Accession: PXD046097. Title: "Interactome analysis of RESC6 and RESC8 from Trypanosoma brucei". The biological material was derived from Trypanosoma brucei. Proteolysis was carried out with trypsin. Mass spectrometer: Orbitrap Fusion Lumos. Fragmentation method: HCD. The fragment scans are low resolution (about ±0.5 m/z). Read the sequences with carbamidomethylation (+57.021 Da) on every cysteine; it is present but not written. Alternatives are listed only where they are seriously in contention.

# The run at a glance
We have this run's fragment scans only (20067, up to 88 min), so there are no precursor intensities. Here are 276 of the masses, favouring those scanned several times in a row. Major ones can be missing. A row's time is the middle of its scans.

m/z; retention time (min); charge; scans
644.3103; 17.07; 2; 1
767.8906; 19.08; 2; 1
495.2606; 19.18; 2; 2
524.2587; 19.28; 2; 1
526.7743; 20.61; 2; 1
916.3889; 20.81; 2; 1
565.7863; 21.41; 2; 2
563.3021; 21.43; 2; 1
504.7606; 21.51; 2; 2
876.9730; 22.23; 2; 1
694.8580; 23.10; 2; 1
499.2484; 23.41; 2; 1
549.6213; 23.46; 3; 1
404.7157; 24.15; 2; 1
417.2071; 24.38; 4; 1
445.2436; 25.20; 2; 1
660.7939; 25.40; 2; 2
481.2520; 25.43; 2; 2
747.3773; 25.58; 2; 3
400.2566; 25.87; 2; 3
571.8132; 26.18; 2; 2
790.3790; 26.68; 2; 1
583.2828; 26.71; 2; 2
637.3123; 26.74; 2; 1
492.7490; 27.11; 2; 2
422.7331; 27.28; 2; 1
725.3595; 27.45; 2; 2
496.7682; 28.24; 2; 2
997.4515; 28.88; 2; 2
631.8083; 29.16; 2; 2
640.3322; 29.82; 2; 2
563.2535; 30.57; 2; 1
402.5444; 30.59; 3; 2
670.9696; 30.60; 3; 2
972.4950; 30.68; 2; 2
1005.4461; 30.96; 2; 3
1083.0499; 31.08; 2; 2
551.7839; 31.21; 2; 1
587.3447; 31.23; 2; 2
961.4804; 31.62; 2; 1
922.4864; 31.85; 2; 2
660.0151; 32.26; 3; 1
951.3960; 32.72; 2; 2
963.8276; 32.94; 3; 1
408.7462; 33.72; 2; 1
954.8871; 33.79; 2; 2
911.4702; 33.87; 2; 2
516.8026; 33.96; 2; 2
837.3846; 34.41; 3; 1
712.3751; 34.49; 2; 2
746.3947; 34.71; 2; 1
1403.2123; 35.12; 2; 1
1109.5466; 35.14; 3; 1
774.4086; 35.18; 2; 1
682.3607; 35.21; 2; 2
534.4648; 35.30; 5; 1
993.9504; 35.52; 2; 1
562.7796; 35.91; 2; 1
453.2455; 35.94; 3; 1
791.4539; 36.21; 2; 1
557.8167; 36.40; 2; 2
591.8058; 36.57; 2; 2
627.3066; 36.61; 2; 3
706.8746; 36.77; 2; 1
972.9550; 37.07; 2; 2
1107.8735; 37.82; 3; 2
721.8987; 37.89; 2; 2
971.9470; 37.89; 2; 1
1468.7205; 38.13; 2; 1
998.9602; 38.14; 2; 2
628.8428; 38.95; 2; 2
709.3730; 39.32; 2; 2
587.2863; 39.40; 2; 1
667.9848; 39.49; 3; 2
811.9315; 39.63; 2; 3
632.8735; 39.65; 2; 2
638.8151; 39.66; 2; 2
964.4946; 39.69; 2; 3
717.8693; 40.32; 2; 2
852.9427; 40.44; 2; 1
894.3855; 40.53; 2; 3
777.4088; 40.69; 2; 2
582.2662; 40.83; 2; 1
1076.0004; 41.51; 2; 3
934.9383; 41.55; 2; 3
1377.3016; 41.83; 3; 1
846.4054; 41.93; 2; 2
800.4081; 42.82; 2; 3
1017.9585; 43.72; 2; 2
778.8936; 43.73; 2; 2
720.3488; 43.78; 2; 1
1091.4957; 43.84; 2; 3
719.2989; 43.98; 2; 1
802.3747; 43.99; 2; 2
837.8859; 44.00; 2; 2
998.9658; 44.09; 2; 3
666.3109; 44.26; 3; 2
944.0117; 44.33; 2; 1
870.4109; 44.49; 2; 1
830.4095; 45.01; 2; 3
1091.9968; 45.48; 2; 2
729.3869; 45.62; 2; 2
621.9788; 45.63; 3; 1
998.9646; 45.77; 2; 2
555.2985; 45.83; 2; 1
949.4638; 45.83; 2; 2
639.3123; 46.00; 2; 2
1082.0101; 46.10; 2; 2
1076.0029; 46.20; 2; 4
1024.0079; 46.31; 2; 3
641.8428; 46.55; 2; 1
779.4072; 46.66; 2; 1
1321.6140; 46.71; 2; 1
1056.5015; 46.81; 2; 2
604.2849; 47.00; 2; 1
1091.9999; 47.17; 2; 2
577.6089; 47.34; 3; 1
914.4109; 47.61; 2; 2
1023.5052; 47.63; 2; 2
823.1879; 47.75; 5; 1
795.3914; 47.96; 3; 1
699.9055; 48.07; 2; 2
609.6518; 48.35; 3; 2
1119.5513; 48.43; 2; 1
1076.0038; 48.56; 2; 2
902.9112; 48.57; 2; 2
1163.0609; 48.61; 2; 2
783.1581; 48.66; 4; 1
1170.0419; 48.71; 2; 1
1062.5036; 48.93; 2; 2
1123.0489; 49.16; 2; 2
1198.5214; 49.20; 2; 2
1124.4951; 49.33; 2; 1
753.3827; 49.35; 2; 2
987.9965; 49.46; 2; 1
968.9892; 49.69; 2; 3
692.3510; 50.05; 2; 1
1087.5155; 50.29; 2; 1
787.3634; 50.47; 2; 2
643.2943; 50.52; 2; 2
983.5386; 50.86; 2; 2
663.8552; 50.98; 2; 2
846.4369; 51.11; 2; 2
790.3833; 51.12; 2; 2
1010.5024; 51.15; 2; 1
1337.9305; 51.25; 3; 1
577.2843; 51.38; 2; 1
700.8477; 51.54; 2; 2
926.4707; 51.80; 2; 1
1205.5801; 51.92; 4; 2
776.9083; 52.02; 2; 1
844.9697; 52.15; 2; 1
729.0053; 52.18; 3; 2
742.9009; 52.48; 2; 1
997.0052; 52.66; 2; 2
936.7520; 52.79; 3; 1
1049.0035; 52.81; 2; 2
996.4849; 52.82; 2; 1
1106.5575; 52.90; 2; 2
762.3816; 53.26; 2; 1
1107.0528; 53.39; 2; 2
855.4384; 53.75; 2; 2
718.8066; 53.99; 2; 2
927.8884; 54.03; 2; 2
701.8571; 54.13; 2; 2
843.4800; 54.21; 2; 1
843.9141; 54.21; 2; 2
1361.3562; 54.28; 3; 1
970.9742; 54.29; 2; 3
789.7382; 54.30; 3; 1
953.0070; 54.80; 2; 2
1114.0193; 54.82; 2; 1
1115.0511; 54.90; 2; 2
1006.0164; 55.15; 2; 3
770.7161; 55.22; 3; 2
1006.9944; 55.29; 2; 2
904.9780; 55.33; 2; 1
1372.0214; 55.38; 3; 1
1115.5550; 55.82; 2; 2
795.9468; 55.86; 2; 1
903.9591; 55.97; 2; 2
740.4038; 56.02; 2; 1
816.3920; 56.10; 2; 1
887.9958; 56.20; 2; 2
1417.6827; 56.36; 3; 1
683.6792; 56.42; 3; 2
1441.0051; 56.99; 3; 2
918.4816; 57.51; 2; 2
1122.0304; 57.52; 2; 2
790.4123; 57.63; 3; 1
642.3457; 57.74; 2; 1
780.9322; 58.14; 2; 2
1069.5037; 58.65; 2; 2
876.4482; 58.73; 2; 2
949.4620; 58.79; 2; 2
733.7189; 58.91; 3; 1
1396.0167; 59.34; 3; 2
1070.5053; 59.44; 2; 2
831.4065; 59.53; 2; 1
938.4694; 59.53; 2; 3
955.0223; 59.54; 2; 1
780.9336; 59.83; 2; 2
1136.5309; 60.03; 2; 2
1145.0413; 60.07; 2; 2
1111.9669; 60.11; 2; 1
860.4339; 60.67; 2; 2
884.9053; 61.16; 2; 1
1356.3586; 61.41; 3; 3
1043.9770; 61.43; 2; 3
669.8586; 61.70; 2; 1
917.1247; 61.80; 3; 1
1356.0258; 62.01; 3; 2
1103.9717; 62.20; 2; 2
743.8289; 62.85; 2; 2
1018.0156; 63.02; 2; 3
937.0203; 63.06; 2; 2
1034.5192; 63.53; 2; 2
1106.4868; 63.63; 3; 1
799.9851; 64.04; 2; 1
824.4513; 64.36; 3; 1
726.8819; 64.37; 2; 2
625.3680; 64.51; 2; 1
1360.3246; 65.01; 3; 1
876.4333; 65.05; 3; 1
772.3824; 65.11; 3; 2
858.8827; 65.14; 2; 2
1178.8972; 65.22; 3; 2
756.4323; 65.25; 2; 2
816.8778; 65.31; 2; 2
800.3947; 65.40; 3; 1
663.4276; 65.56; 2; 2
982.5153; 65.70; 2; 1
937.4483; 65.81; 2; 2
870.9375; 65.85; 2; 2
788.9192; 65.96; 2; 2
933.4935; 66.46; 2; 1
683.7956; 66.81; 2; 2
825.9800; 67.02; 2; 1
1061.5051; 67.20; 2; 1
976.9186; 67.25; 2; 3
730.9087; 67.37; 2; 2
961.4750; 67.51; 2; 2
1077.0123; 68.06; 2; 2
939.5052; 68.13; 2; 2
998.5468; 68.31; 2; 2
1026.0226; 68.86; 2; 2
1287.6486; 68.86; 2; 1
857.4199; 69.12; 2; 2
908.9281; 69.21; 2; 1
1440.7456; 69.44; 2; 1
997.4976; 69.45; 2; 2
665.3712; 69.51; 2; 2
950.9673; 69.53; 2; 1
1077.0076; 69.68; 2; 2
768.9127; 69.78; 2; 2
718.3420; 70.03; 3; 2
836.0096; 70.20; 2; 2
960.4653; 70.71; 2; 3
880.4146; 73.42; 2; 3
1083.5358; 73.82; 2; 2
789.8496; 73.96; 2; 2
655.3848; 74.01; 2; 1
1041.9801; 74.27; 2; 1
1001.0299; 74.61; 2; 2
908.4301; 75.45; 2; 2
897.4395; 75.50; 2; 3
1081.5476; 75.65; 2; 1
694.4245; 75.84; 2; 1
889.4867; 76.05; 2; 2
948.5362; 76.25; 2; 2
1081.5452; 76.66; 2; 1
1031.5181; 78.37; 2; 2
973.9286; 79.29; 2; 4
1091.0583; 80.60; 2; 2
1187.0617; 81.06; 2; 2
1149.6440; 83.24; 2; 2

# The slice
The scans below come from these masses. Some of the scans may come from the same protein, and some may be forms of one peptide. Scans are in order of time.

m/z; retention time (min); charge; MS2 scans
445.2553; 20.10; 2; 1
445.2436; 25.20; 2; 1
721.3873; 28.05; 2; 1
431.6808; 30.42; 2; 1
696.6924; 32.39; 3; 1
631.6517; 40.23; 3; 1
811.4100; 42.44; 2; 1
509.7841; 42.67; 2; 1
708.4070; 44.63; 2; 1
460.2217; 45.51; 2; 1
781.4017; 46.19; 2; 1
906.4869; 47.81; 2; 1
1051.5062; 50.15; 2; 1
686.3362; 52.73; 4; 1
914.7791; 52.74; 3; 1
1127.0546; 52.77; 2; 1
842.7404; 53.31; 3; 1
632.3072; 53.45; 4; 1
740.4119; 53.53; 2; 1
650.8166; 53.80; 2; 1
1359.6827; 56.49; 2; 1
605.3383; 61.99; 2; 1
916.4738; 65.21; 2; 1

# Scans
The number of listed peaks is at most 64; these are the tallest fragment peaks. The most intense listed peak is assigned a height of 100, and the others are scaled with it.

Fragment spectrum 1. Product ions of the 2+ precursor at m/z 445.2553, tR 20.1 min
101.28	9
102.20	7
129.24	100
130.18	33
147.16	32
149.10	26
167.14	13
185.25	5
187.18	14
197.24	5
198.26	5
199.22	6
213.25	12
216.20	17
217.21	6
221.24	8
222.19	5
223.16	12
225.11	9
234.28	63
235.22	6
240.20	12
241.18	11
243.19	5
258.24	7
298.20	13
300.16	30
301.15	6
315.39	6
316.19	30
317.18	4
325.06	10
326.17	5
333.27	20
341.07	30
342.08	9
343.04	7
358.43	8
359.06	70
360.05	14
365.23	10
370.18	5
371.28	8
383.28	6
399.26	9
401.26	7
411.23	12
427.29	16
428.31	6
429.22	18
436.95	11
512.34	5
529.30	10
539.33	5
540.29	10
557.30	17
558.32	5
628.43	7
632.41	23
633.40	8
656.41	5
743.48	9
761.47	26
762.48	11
Assignment: KEGELVSK [confident]
Protein: Complex 1 LYR protein domain-containing protein (Tb10.61.1790, Q388C0)
Assignments: 129.24 y1-H2O; 147.16 y1; 216.20 y2-H2O; 234.28 y2; 240.20 b2-H2O; 258.24 b2; 298.20 b3-NH3; 316.19 y3-NH3; 333.27 y3; 427.29 b4-NH3; 529.30 a5; 539.33 b5-H2O; 540.29 b5-NH3; 557.30 b5; 628.43 a6; 632.41 y6; 633.40 y6 iso1; 656.41 b6; 743.48 b7; 761.47 y7; 762.48 y7 iso1

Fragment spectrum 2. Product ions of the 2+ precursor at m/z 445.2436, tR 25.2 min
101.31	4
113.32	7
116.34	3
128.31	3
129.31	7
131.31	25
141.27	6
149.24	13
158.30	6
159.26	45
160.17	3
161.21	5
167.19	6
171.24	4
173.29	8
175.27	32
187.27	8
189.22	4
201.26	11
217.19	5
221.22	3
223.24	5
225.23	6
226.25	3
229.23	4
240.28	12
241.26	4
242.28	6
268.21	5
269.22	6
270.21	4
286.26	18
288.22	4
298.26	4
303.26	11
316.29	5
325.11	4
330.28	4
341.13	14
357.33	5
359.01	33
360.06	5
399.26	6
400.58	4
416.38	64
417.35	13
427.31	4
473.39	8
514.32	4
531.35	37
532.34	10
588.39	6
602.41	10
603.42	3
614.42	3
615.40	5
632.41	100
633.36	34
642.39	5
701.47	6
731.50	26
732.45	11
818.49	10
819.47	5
Assignment: ASVTDIQR [confident]
Protein: Complex 1 LYR protein domain-containing protein (Tb10.61.1790, Q388C0)
Assignments: 159.26 b2; 175.27 y1; 240.28 b3-H2O; 286.26 y2-NH3; 303.26 y2; 399.26 y3-NH3; 416.38 y3; 417.35 y3 iso1; 514.32 y4-NH3; 531.35 y4; 532.34 y4 iso1; 614.42 y5-H2O; 615.40 y5-NH3; 632.41 y5; 633.36 y5 iso1; 731.50 y6; 732.45 y6 iso1; 818.49 y7; 819.47 y7 iso1

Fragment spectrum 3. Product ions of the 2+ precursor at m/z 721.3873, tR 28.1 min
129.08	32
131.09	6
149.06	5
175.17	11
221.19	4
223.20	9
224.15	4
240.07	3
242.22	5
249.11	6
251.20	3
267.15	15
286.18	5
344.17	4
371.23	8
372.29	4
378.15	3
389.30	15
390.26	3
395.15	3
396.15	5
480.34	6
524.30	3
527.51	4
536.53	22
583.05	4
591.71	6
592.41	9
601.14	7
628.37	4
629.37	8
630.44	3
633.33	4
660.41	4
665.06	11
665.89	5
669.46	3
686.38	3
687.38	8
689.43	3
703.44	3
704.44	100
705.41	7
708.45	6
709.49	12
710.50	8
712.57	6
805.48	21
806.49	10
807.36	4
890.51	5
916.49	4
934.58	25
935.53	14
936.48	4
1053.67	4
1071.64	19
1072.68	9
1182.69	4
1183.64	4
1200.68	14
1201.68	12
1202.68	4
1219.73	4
Assignment: LKEHETSLDTLR [confident]
Protein: Kinesin, putative (Tb08.4A8.660, Q57UV7)
Assignments: 175.17 y1; 242.22 b2; 371.23 b3; 389.30 y3; 390.26 y3 iso1; 480.34 a4; 536.53 y9^2; 665.06 y11^2; 686.38 y6-H2O; 687.38 y6-NH3; 704.44 y6; 705.41 y6 iso1; 712.57 parent-H2O^2; 805.48 y7; 806.49 y7 iso1; 916.49 y8-H2O; 934.58 y8; 935.53 y8 iso1; 1071.64 y9; 1072.68 y9 iso1; 1182.69 y10-H2O; 1200.68 y10; 1201.68 y10 iso1

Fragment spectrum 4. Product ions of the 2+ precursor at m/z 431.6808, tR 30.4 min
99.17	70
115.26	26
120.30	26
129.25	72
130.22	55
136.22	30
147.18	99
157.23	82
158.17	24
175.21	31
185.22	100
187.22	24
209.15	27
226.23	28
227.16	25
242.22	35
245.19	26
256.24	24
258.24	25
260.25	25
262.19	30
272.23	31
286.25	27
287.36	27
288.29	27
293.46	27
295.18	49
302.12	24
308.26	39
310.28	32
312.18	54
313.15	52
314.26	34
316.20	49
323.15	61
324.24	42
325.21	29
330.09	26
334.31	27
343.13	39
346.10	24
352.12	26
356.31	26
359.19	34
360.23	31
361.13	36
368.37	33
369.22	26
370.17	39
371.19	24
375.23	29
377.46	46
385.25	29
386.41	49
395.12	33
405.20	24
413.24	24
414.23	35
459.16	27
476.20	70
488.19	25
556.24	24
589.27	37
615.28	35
Assignment: unassigned

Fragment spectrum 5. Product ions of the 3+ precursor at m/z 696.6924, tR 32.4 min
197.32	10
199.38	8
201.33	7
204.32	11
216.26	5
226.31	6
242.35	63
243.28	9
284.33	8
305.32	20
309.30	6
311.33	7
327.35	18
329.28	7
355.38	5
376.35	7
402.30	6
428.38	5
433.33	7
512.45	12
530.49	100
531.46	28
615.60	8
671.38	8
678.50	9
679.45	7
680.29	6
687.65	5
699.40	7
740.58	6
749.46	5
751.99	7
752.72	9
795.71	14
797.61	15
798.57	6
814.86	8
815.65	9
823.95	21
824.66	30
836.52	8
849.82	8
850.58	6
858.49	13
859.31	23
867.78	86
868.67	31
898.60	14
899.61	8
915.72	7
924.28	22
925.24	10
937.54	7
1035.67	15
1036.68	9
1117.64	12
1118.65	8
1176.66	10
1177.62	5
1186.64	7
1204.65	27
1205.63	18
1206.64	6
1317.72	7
Assignment: AGLLSGSGSEGHHTGPIPGATGK [confident]
Protein: Complex 1 LYR protein domain-containing protein (Tb10.61.1790, Q388C0)
Assignments: 204.32 y2; 242.35 b3; 305.32 y3; 327.35 a4; 355.38 b4; 376.35 y4; 433.33 y5; 512.45 y6-H2O; 530.49 y6; 531.46 y6 iso1; 615.60 y13^2; 740.58 y8; 751.99 y16^2; 795.71 y17^2; 797.61 y9; 798.57 y9 iso1; 823.95 y18^2; 858.49 y19-H2O^2; 867.78 y19^2; 898.60 y10; 899.61 y10 iso1; 924.28 y20^2; 1035.67 y11; 1036.68 y11 iso1

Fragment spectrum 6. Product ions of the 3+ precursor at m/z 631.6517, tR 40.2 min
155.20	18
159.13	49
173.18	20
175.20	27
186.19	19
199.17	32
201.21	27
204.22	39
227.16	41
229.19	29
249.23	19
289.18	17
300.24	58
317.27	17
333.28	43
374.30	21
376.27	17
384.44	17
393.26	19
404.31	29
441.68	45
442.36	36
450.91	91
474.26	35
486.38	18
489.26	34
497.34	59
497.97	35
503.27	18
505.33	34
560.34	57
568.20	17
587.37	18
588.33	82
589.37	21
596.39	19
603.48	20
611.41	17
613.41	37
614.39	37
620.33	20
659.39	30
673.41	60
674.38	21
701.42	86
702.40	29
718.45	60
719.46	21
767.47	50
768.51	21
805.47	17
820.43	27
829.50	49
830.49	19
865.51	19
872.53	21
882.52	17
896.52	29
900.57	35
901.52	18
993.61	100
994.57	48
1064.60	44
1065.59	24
Assignment: DRSDNLKAPEFDTSLGK [confident]
Protein: Complex 1 LYR protein domain-containing protein (Tb10.61.1790, Q388C0)
Assignments: 186.19 y2-H2O; 204.22 y2; 317.27 y3; 333.28 b9^3; 384.44 y7^2; 404.31 y4; 450.91 b8^2; 474.26 b4; 497.34 y9^2; 505.33 y5; 588.33 b5; 589.37 b5 iso1; 620.33 y6; 701.42 b6; 702.40 b6 iso1; 767.47 y7; 768.51 y7 iso1; 829.50 b7; 830.49 b7 iso1; 882.52 b8-H2O; 896.52 y8; 900.57 b8; 901.52 b8 iso1; 993.61 y9; 994.57 y9 iso1; 1064.60 y10; 1065.59 y10 iso1

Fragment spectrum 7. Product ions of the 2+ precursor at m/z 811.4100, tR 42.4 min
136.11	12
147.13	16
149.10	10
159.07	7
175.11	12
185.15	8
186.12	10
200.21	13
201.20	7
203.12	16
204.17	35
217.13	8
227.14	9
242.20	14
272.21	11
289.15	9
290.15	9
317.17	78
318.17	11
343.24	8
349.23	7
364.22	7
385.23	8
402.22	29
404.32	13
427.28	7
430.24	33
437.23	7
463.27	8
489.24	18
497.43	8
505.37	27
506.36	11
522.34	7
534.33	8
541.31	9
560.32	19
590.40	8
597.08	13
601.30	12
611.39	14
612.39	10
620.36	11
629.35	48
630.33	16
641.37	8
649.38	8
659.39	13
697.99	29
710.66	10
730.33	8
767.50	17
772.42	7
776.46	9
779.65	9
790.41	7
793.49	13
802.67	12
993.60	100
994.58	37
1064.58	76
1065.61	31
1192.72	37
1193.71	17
Relative to scan 6, the neutral mass is about 271.13 Da lighter. Shared peaks include scan 6's y2, y4, y5, y6, y7, y9, y9^2 and y10. Moved by the same mass: scan 6's b4 to 203.12 (b2 here), b5 to 317.17 (b3 here), b6 to 430.24 (b4 here), b8 to 629.35 (b6 here).
Assignment: SDNLKAPEFDTSLGK [confident]
Protein: Complex 1 LYR protein domain-containing protein (Tb10.61.1790, Q388C0)
Assignments: 147.13 y1; 175.11 a2; 185.15 b2-H2O; 186.12 y2-H2O or b2-NH3; 203.12 b2; 204.17 y2; 289.15 a3; 317.17 b3; 402.22 a4; 404.32 y4; 430.24 b4; 497.43 y9^2; 505.37 y5; 506.36 y5 iso1; 541.31 b5-NH3; 597.08 y11^2; 611.39 b6-H2O; 620.36 y6; 629.35 b6; 630.33 b6 iso1; 710.66 y13^2; 767.50 y7; 802.67 parent-H2O^2; 993.60 y9; 994.58 y9 iso1; 1064.58 y10; 1065.61 y10 iso1; 1192.72 y11; 1193.71 y11 iso1

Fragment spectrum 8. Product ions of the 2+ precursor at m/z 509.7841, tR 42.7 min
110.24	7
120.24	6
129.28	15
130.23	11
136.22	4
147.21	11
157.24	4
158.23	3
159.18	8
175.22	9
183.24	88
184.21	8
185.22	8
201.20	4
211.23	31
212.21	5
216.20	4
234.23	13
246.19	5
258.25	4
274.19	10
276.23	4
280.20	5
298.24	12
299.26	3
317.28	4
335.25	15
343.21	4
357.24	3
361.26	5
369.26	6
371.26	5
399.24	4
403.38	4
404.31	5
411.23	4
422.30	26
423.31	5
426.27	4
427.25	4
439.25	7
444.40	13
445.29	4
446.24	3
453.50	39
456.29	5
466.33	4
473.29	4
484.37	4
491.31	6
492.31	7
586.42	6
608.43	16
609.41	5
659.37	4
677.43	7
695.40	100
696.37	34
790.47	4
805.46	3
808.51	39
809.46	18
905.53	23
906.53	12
Assignment: IPISWSTSK [confident]
Protein: Complex 1 LYR protein domain-containing protein (Tb10.61.1790, Q388C0)
Assignments: 147.21 y1; 159.18 immonium W; 183.24 a2; 211.23 b2; 216.20 y2-H2O; 234.23 y2; 317.28 y3-H2O; 335.25 y3; 404.31 y4-H2O; 422.30 y4; 423.31 y4 iso1; 444.40 y8-H2O^2; 453.50 y8^2; 608.43 y5; 609.41 y5 iso1; 677.43 y6-H2O; 695.40 y6; 696.37 y6 iso1; 790.47 y7-H2O; 808.51 y7; 809.46 y7 iso1; 905.53 y8; 906.53 y8 iso1

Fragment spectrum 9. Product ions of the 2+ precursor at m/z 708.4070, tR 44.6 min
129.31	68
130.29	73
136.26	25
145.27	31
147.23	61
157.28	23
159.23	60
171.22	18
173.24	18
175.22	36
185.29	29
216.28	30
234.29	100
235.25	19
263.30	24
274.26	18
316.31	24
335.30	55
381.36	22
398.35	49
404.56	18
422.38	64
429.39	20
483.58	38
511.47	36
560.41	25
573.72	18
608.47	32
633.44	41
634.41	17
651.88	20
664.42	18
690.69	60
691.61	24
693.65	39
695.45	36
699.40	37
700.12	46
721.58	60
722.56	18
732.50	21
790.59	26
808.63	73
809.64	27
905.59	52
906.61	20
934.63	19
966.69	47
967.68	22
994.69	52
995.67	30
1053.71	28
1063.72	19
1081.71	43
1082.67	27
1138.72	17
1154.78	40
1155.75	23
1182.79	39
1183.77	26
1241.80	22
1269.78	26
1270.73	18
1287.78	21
Compared with scan 8, this peptide measures about 397.25 Da heavier. Shared peaks include that scan's y1, y2, y3, y4, y6 and y8. Moved by the same mass, divided by the ion's charge: that scan's y8^2 to 651.88 (y12^2 here).
Assignment: IAGRIPISWSTSK [confident]
Protein: Complex 1 LYR protein domain-containing protein (Tb10.61.1790, Q388C0)
Assignments: 129.31 y1-H2O; 147.23 y1; 157.28 a2; 159.23 immonium W; 185.29 b2; 234.29 y2; 335.30 y3; 381.36 b4-NH3; 398.35 b4; 422.38 y4; 511.47 b5; 608.47 b6 or y5; 651.88 y12^2; 695.45 y6; 699.40 parent-H2O^2; 721.58 b7; 722.56 b7 iso1; 790.59 b8-H2O; 808.63 y7 or b8; 905.59 y8; 906.61 y8 iso1; 994.69 b9; 995.67 b9 iso1; 1053.71 a10; 1063.72 b10-H2O; 1081.71 b10; 1082.67 b10 iso1; 1182.79 b11; 1183.77 b11 iso1; 1241.80 a12; 1269.78 b12; 1270.73 b12 iso1

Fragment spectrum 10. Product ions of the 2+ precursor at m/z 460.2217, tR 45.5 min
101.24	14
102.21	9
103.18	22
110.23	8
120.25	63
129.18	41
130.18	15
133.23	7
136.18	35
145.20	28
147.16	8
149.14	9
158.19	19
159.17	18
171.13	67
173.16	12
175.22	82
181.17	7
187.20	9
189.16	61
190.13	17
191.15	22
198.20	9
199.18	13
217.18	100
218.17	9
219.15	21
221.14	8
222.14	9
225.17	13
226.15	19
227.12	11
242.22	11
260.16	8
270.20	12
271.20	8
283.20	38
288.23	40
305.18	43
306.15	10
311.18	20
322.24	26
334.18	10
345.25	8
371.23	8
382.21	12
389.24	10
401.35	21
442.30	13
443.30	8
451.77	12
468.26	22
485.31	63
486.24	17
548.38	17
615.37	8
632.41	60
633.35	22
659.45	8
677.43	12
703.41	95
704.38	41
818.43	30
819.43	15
Assignment: TDAFYFR [confident]
Protein: Complex 1 LYR protein domain-containing protein (Tb10.61.1790, Q388C0)
Assignments: 120.25 immonium F; 136.18 immonium Y; 158.19 y1-NH3; 175.22 y1; 189.16 a2; 199.18 b2-H2O; 217.18 b2; 260.16 a3; 270.20 b3-H2O; 288.23 b3; 305.18 y2-NH3; 322.24 y2; 468.26 y3-NH3; 485.31 y3; 486.24 y3 iso1; 615.37 y4-NH3; 632.41 y4; 633.35 y4 iso1; 703.41 y5; 704.38 y5 iso1; 818.43 y6; 819.43 y6 iso1

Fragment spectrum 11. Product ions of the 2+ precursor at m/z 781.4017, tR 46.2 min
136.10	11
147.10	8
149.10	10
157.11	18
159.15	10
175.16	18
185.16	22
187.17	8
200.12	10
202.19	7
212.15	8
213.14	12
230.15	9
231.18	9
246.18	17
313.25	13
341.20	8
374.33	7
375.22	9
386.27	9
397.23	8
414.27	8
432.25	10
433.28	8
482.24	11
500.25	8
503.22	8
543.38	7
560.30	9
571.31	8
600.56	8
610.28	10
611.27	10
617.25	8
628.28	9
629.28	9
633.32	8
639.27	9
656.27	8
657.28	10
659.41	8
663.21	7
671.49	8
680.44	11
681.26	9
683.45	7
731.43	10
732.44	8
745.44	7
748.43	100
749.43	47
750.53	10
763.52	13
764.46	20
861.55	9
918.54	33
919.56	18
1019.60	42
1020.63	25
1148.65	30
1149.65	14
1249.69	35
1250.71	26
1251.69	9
Assignment: LAQTETGIPFEEAR [confident]
Protein: Kinesin, putative (Tb08.4A8.660, Q57UV7)
Assignments: 157.11 a2 or y1-H2O; 175.16 y1; 185.16 b2; 246.18 y2; 313.25 b3; 375.22 y3; 386.27 a4; 397.23 b4-NH3; 414.27 b4; 543.38 b5; 633.32 y5-H2O; 683.45 b7-H2O; 731.43 y6-NH3; 748.43 y6; 749.43 y6 iso1; 861.55 y7; 918.54 y8; 919.56 y8 iso1; 1019.60 y9; 1020.63 y9 iso1; 1148.65 y10; 1149.65 y10 iso1; 1249.69 y11; 1250.71 y11 iso1

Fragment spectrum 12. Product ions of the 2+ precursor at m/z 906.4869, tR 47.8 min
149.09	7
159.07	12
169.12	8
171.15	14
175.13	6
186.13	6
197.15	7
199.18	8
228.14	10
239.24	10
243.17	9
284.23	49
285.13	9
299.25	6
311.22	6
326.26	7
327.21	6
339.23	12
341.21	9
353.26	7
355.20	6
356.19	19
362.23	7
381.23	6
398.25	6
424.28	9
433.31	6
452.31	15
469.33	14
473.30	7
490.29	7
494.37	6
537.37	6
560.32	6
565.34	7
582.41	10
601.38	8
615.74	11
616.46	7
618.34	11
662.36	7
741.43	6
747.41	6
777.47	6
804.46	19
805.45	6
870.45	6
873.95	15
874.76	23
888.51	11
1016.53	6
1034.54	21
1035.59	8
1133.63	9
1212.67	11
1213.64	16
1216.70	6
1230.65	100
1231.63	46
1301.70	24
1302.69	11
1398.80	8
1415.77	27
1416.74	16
Assignment: GLLINAPVETGEQQNTK [confident]
Protein: Dynein heavy chain, putative (Tb11.01.3010, Q383F6)
Assignments: 171.15 b2; 284.23 b3; 362.23 y3; 473.30 y4-NH3; 490.29 y4; 494.37 b5-NH3; 565.34 b6-NH3; 582.41 b6; 601.38 y5-NH3; 615.74 y11^2; 618.34 y5; 662.36 b7-NH3; 747.41 y6; 804.46 y7; 805.45 y7 iso1; 888.51 y8-NH3; 1016.53 y9-H2O; 1034.54 y9; 1035.59 y9 iso1; 1133.63 y10; 1212.67 y11-H2O; 1213.64 y11-NH3; 1230.65 y11; 1231.63 y11 iso1; 1301.70 y12; 1302.69 y12 iso1; 1398.80 y13-NH3; 1415.77 y13; 1416.74 y13 iso1

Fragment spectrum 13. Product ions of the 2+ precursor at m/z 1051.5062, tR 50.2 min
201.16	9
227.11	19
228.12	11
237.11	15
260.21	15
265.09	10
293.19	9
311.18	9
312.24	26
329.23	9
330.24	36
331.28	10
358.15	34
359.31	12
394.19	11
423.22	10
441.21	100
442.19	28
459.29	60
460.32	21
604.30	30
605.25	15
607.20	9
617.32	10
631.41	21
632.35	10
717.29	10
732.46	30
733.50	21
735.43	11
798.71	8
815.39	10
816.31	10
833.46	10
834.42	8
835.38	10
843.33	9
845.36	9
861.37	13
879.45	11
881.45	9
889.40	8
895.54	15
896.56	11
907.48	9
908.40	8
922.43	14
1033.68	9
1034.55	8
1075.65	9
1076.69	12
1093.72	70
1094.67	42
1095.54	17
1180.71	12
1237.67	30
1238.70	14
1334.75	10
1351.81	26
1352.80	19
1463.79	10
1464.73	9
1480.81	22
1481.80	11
Assignment: (ac)-SDITYENGSPTYTGNTVLK [confident]
Protein: Calpain-like cysteine peptidase, putative (Tb07.5F10.550, Q57UN7)
Assignments: 227.11 b2-H2O; 260.21 y2; 330.24 a3; 358.15 b3; 359.31 y3; 441.21 b4-H2O; 442.19 b4-H2O iso1; 459.29 b4; 460.32 y4; 604.30 b5-H2O; 605.25 b5-H2O iso1; 631.41 y6; 632.35 y6 iso1; 732.46 y7; 895.54 y8; 896.56 y8 iso1; 922.43 b8; 1075.65 y10-H2O; 1093.72 y10; 1094.67 y10 iso1; 1180.71 y11; 1237.67 y12; 1238.70 y12 iso1; 1351.81 y13; 1352.80 y13 iso1; 1480.81 y14; 1481.80 y14 iso1

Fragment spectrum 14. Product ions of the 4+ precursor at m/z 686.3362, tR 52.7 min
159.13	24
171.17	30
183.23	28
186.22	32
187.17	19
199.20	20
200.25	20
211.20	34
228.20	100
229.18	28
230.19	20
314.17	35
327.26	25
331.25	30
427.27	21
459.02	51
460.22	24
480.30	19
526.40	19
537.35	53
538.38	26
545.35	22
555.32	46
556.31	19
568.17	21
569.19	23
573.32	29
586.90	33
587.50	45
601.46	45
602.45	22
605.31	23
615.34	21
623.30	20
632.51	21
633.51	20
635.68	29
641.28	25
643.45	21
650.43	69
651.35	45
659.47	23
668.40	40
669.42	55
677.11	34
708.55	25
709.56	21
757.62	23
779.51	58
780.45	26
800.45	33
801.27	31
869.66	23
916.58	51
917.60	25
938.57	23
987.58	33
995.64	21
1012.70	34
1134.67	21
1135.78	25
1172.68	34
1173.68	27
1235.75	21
Assignment: INVQEGINHDNCLTFAHELGFTGR [confident]
Protein: Succinate--CoA ligase [ADP-forming] subunit beta, mitochondrial (Tb10.6k15.3250, Q38AM2)
Assignments: 200.25 a2; 211.20 b2-NH3; 228.20 b2; 327.26 b3; 459.02 y8^2; 480.30 y4; 537.35 y5; 538.38 y5 iso1; 623.30 b6-H2O; 632.51 y6-H2O; 641.28 b6; 650.43 y6; 779.51 y7; 780.45 y7 iso1; 869.66 y15^2 or b15-H2O^2; 916.58 y8; 917.60 y8 iso1; 987.58 y9; 1134.67 y10; 1135.78 y20-H2O^2; 1235.75 y11

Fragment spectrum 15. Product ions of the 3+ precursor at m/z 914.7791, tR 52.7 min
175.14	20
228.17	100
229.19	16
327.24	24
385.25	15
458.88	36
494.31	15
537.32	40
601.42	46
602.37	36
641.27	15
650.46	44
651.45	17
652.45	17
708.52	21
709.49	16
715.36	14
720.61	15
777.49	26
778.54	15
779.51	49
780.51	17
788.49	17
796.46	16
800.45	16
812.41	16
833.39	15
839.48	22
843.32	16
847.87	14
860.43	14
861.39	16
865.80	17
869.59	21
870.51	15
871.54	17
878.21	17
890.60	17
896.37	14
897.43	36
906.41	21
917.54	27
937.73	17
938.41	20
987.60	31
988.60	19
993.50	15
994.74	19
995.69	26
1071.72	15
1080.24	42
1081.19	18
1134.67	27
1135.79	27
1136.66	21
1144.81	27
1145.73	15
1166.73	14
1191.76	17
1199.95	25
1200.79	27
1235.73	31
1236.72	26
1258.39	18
Same neutral mass as scan 14, at another charge and at about the same time. Shared peaks include scan 14's b6, y5, y6, y7, y8^2, y9, y10 and y11.
Assignment: INVQEGINHDNCLTFAHELGFTGR [confident]
Protein: Succinate--CoA ligase [ADP-forming] subunit beta, mitochondrial (Tb10.6k15.3250, Q38AM2)
Assignments: 175.14 y1; 228.17 b2; 327.24 b3; 458.88 y8^2; 494.31 y9^2 or b9-H2O^2; 537.32 y5; 641.27 b6; 650.46 y6; 651.45 y6 iso1; 779.51 y7; 780.51 y7 iso1; 839.48 y22^3; 869.59 y15^2 or b15-H2O^2; 987.60 y9; 1080.24 y19^2; 1134.67 y10; 1144.81 y20^2; 1235.73 y11; 1236.72 y11 iso1; 1258.39 y22^2

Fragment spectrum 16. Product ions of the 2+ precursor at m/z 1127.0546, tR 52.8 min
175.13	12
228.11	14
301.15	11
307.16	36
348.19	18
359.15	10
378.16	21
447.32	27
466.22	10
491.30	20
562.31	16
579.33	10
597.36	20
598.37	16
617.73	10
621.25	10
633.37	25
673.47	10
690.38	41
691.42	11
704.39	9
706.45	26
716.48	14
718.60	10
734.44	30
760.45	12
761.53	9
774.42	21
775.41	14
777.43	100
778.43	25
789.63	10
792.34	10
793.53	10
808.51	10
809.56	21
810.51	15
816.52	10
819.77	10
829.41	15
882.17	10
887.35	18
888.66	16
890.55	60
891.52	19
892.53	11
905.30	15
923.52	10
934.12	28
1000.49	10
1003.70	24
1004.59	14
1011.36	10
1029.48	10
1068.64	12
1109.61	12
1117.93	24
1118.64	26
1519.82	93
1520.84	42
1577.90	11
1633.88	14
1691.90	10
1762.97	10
Assignment: ESGLPLHPAQNFEEAAALACK [confident]
Protein: Succinate--CoA ligase [ADP-forming] subunit beta, mitochondrial (Tb10.6k15.3250, Q38AM2)
Assignments: 307.16 y2; 359.15 a4; 378.16 y3; 466.22 b5-H2O; 491.30 y4; 562.31 y5; 579.33 b6-H2O; 597.36 b6; 633.37 y6; 704.39 y7; 706.45 a7; 716.48 b7-H2O; 734.44 b7; 760.45 y14^2; 816.52 y8-NH3; 882.17 b17^2; 934.12 y17^2; 1109.61 y10; 1117.93 parent-H2O^2; 1519.82 y14; 1520.84 y14 iso1; 1691.90 b16; 1762.97 b17

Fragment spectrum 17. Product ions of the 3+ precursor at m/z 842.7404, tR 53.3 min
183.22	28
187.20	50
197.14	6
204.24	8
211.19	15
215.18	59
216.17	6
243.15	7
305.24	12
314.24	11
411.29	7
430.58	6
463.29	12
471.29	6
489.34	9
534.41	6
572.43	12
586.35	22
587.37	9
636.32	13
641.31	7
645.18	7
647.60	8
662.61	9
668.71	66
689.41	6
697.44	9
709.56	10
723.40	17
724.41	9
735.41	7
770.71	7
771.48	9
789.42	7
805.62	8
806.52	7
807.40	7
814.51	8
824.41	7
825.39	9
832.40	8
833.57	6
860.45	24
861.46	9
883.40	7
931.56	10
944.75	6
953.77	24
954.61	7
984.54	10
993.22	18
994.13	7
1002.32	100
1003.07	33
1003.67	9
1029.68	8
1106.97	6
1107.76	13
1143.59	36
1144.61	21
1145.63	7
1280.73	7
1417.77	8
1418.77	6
Assignment: DVVPLPPFEDHHPDFSYASATGK [confident]
Protein: Complex 1 LYR protein domain-containing protein (Tb10.61.1790, Q388C0)
Assignments: 187.20 a2; 197.14 b2-H2O; 204.24 y2; 215.18 b2; 305.24 y3; 314.24 b3; 411.29 b4; 463.29 y5; 534.41 y6; 572.43 y11^2; 636.32 y17^3; 668.71 y18^3; 697.44 y7; 709.56 y13^2; 771.48 y21^3; 789.42 b14-H2O^2; 931.56 y9; 953.77 y17^2; 993.22 y18-H2O^2; 1002.32 y18^2; 1106.97 y20^2; 1143.59 y11; 1144.61 y11 iso1; 1280.73 y12; 1417.77 y13; 1418.77 y13 iso1

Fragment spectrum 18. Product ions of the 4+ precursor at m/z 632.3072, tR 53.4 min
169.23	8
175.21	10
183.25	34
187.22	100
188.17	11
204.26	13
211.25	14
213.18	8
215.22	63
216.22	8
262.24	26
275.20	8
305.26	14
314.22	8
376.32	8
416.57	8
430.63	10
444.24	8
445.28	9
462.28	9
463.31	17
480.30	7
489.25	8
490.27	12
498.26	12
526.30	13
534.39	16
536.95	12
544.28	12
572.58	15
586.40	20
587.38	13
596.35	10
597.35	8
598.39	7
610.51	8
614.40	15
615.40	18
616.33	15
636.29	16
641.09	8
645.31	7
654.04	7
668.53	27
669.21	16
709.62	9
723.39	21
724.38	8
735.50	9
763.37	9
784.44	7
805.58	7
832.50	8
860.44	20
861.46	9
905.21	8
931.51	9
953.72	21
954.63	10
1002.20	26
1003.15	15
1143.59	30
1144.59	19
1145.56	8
Same neutral mass as scan 17, in a different charge state and at about the same time. Shared peaks include that scan's y6, y9, y11, y11^2, y13^2, y17^2, y17^3 and y18^2.
Assignment: DVVPLPPFEDHHPDFSYASATGK [confident]
Protein: Complex 1 LYR protein domain-containing protein (Tb10.61.1790, Q388C0)
Assignments: 187.22 a2; 204.26 y2; 215.22 b2; 305.26 y3; 314.22 b3; 376.32 y4; 445.28 y5-H2O; 462.28 b12^3; 463.31 y5; 534.39 y6; 572.58 y11^2; 636.29 y17^3; 641.09 y12^2; 709.62 y13^2; 784.44 y8; 905.21 y16^2; 931.51 y9; 953.72 y17^2; 1002.20 y18^2; 1143.59 y11; 1144.59 y11 iso1

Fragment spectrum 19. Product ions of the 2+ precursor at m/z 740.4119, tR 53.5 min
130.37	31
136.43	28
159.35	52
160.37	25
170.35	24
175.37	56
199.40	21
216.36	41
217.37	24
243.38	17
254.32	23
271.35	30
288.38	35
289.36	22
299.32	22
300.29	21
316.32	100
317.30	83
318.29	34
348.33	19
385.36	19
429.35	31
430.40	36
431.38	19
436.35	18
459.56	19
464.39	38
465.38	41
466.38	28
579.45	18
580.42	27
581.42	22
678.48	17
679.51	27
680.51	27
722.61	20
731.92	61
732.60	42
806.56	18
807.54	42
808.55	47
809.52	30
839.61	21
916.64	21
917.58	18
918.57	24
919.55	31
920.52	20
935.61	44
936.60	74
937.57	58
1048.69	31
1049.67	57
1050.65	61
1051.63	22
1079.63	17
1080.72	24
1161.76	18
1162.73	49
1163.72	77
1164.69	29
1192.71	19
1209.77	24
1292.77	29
Assignment: NREQLFQYLIR [confident]
Protein: Complex 1 LYR protein domain-containing protein (Tb10.61.1790, Q388C0)
Assignments: 175.37 y1; 254.32 b2-NH3; 271.35 b2; 288.38 y2; 839.61 y6; 916.64 b7; 1079.63 b8; 1080.72 y8; 1192.71 b9; 1209.77 y9

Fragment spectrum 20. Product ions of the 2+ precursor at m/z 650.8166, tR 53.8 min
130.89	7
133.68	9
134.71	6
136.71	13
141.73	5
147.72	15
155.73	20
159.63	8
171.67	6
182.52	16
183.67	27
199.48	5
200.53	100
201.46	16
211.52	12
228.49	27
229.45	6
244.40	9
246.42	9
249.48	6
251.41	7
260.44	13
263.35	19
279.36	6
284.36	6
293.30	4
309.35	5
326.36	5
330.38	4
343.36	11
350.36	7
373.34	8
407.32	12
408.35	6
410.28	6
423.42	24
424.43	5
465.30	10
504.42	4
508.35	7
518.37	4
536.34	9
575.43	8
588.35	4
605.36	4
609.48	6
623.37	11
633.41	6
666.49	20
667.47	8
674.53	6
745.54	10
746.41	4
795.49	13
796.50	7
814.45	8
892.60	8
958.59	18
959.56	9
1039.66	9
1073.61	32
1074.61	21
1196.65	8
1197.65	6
Assignment: NLDYEGWYIK [confident]
Protein: Complex 1 LYR protein domain-containing protein (Tb10.61.1790, Q388C0)
Assignments: 260.44 y2; 326.36 b3-NH3; 343.36 b3; 423.42 y3; 424.43 y3 iso1; 609.48 y4; 666.49 y5; 667.47 y5 iso1; 674.53 b6-H2O; 795.49 y6; 796.50 y6 iso1; 958.59 y7; 959.56 y7 iso1; 1073.61 y8; 1074.61 y8 iso1

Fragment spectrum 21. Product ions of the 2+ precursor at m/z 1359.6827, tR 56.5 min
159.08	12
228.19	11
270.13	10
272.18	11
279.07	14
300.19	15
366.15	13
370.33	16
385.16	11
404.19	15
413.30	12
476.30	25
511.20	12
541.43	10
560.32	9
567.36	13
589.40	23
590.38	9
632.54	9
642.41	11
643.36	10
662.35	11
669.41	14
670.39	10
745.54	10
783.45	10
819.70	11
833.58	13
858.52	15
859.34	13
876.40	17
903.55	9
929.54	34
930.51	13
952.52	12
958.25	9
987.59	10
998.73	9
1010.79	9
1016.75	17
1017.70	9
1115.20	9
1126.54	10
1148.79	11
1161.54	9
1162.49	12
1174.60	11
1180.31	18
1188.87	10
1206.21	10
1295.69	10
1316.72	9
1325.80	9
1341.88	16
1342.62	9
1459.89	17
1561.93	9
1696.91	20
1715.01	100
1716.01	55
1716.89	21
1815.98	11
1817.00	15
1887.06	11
Assignment: WLLQQYATPGTGGGGGGTSPSGVLGSGGAK [confident]
Protein: Dynein heavy chain, putative (Tb11.01.3010, Q383F6)
Assignments: 272.18 a2; 300.19 b2; 413.30 b3; 476.30 y6; 541.43 b4; 589.40 y7; 590.38 y7 iso1; 669.41 b5; 745.54 y9; 903.55 b7; 929.54 y11; 930.51 y11 iso1; 987.59 b8-NH3; 1016.75 y25-H2O^2 or y12; 1174.60 y14; 1316.72 b12; 1459.89 y19; 1696.91 y22-H2O; 1715.01 y22; 1716.01 y22 iso1; 1815.98 y23; 1817.00 y23 iso1; 1887.06 y24

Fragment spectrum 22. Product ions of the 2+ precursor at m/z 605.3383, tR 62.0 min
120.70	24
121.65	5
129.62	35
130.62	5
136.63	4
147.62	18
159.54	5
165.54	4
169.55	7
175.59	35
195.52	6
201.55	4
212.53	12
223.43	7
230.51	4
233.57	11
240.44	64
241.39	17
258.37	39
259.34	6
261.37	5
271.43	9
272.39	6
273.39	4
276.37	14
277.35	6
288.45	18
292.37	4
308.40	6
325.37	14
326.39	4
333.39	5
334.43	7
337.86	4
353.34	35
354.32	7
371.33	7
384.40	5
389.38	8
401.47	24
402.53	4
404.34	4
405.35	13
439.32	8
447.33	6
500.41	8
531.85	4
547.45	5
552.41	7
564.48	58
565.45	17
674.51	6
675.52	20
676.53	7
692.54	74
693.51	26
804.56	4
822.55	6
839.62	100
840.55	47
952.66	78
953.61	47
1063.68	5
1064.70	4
Assignment: EQLFQYLIR [confident]
Protein: Complex 1 LYR protein domain-containing protein (Tb10.61.1790, Q388C0)
Assignments: 258.37 b2; 288.45 y2; 353.34 b3-H2O; 371.33 b3; 384.40 y3-NH3; 401.47 y3; 402.53 y3 iso1; 500.41 b4-H2O; 547.45 y4-NH3; 564.48 y4; 565.45 y4 iso1; 674.51 y5-H2O; 675.52 y5-NH3; 676.53 y5-NH3 iso1; 692.54 y5; 693.51 y5 iso1; 822.55 y6-NH3; 839.62 y6; 840.55 y6 iso1; 952.66 y7; 953.61 y7 iso1; 1063.68 y8-NH3; 1064.70 y8-NH3 iso1

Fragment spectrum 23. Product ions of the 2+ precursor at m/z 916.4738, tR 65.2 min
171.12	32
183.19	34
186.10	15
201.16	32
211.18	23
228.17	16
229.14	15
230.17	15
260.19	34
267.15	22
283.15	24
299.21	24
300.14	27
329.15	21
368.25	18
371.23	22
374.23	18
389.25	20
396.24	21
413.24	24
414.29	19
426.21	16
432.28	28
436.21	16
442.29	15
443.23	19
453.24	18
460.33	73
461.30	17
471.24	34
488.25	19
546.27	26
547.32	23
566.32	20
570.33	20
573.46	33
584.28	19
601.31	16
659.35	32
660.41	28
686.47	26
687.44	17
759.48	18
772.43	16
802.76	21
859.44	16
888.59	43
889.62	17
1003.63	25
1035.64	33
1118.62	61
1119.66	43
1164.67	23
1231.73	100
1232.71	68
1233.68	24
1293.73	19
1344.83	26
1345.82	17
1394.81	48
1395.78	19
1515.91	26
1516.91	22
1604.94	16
Assignment: STQGNILDDSDLIAELK [confident]
Protein: Dynein heavy chain, putative (Tb11.01.3010, Q383F6)
Assignments: 171.12 b2-H2O; 260.19 y2; 299.21 b3-H2O; 300.14 b3-NH3; 371.23 y3-H2O; 374.23 b4; 389.25 y3; 442.29 y4-H2O; 460.33 y4; 461.30 y4 iso1; 471.24 b5-NH3; 488.25 b5; 573.46 y5; 584.28 b6-NH3; 601.31 b6; 686.47 y6 or a7; 888.59 y8; 889.62 y8 iso1; 1003.63 y9; 1118.62 y10; 1119.66 y10 iso1; 1231.73 y11; 1232.71 y11 iso1; 1344.83 y12; 1345.82 y12 iso1; 1515.91 y14; 1516.91 y14 iso1

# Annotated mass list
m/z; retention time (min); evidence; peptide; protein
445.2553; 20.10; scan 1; KEGELVSK; Complex 1 LYR protein domain-containing protein (Q388C0)
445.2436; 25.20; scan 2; ASVTDIQR; Complex 1 LYR protein domain-containing protein (Q388C0)
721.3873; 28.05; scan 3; LKEHETSLDTLR; Tb08.4A8.660
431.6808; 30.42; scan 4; unknown; -
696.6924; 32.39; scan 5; AGLLSGSGSEGHHTGPIPGATGK; Complex 1 LYR protein domain-containing protein (Q388C0)
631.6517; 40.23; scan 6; DRSDNLKAPEFDTSLGK; Complex 1 LYR protein domain-containing protein (Q388C0)
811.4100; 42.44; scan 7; SDNLKAPEFDTSLGK; Complex 1 LYR protein domain-containing protein (Q388C0)
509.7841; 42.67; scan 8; IPISWSTSK; Complex 1 LYR protein domain-containing protein (Q388C0)
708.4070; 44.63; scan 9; IAGRIPISWSTSK; Complex 1 LYR protein domain-containing protein (Q388C0)
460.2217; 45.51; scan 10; TDAFYFR; Complex 1 LYR protein domain-containing protein (Q388C0)
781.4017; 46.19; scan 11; LAQTETGIPFEEAR; Tb08.4A8.660
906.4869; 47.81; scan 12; GLLINAPVETGEQQNTK; Dynein heavy chain, putative (Q383F6)
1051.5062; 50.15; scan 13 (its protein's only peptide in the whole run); (ac)-SDITYENGSPTYTGNTVLK; Tb07.5F10.550 (rests on one peptide)
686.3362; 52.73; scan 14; INVQEGINHDNCLTFAHELGFTGR; Succinate--CoA ligase [ADP-forming] subunit beta, mitochondrial (Q38AM2)
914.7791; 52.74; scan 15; INVQEGINHDNCLTFAHELGFTGR; Succinate--CoA ligase [ADP-forming] subunit beta, mitochondrial (Q38AM2)
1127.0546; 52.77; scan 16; ESGLPLHPAQNFEEAAALACK; Succinate--CoA ligase [ADP-forming] subunit beta, mitochondrial (Q38AM2)
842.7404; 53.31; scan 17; DVVPLPPFEDHHPDFSYASATGK; Complex 1 LYR protein domain-containing protein (Q388C0)
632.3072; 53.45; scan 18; DVVPLPPFEDHHPDFSYASATGK; Complex 1 LYR protein domain-containing protein (Q388C0)
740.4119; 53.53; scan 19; NREQLFQYLIR; Complex 1 LYR protein domain-containing protein (Q388C0)
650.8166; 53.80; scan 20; NLDYEGWYIK; Complex 1 LYR protein domain-containing protein (Q388C0)
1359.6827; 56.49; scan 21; WLLQQYATPGTGGGGGGTSPSGVLGSGGAK; Dynein heavy chain, putative (Q383F6)
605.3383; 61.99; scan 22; EQLFQYLIR; Complex 1 LYR protein domain-containing protein (Q388C0)
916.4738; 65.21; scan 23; STQGNILDDSDLIAELK; Dynein heavy chain, putative (Q383F6)

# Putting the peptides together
- Scans 1, 2, 5, 6, 7, 8, 9, 10, 17, 18, 19, 20 and 22: 12 peptides of Complex 1 LYR protein domain-containing protein (Tb10.61.1790, Q388C0). These scans cover residues 40-62, 85-92, 102-118, 151-173, 324-336, 353-362, 419-429, 478-484 and 667-674 of its 713 residues.
- Scans 3 and 11: 2 peptides of Kinesin, putative (Tb08.4A8.660, Q57UV7). These scans cover residues 384-397 and 788-799 of its 1456 residues.
- Scans 12, 21 and 23: 3 peptides of Dynein heavy chain, putative (Tb11.01.3010, Q383F6). These scans cover residues 1175-1191, 3155-3184 and 3343-3359 of its 4242 residues.
- Scans 14, 15 and 16: 2 peptides of Succinate--CoA ligase [ADP-forming] subunit beta, mitochondrial (Tb10.6k15.3250, Q38AM2). These scans cover residues 265-288 and 483-503 of its 506 residues.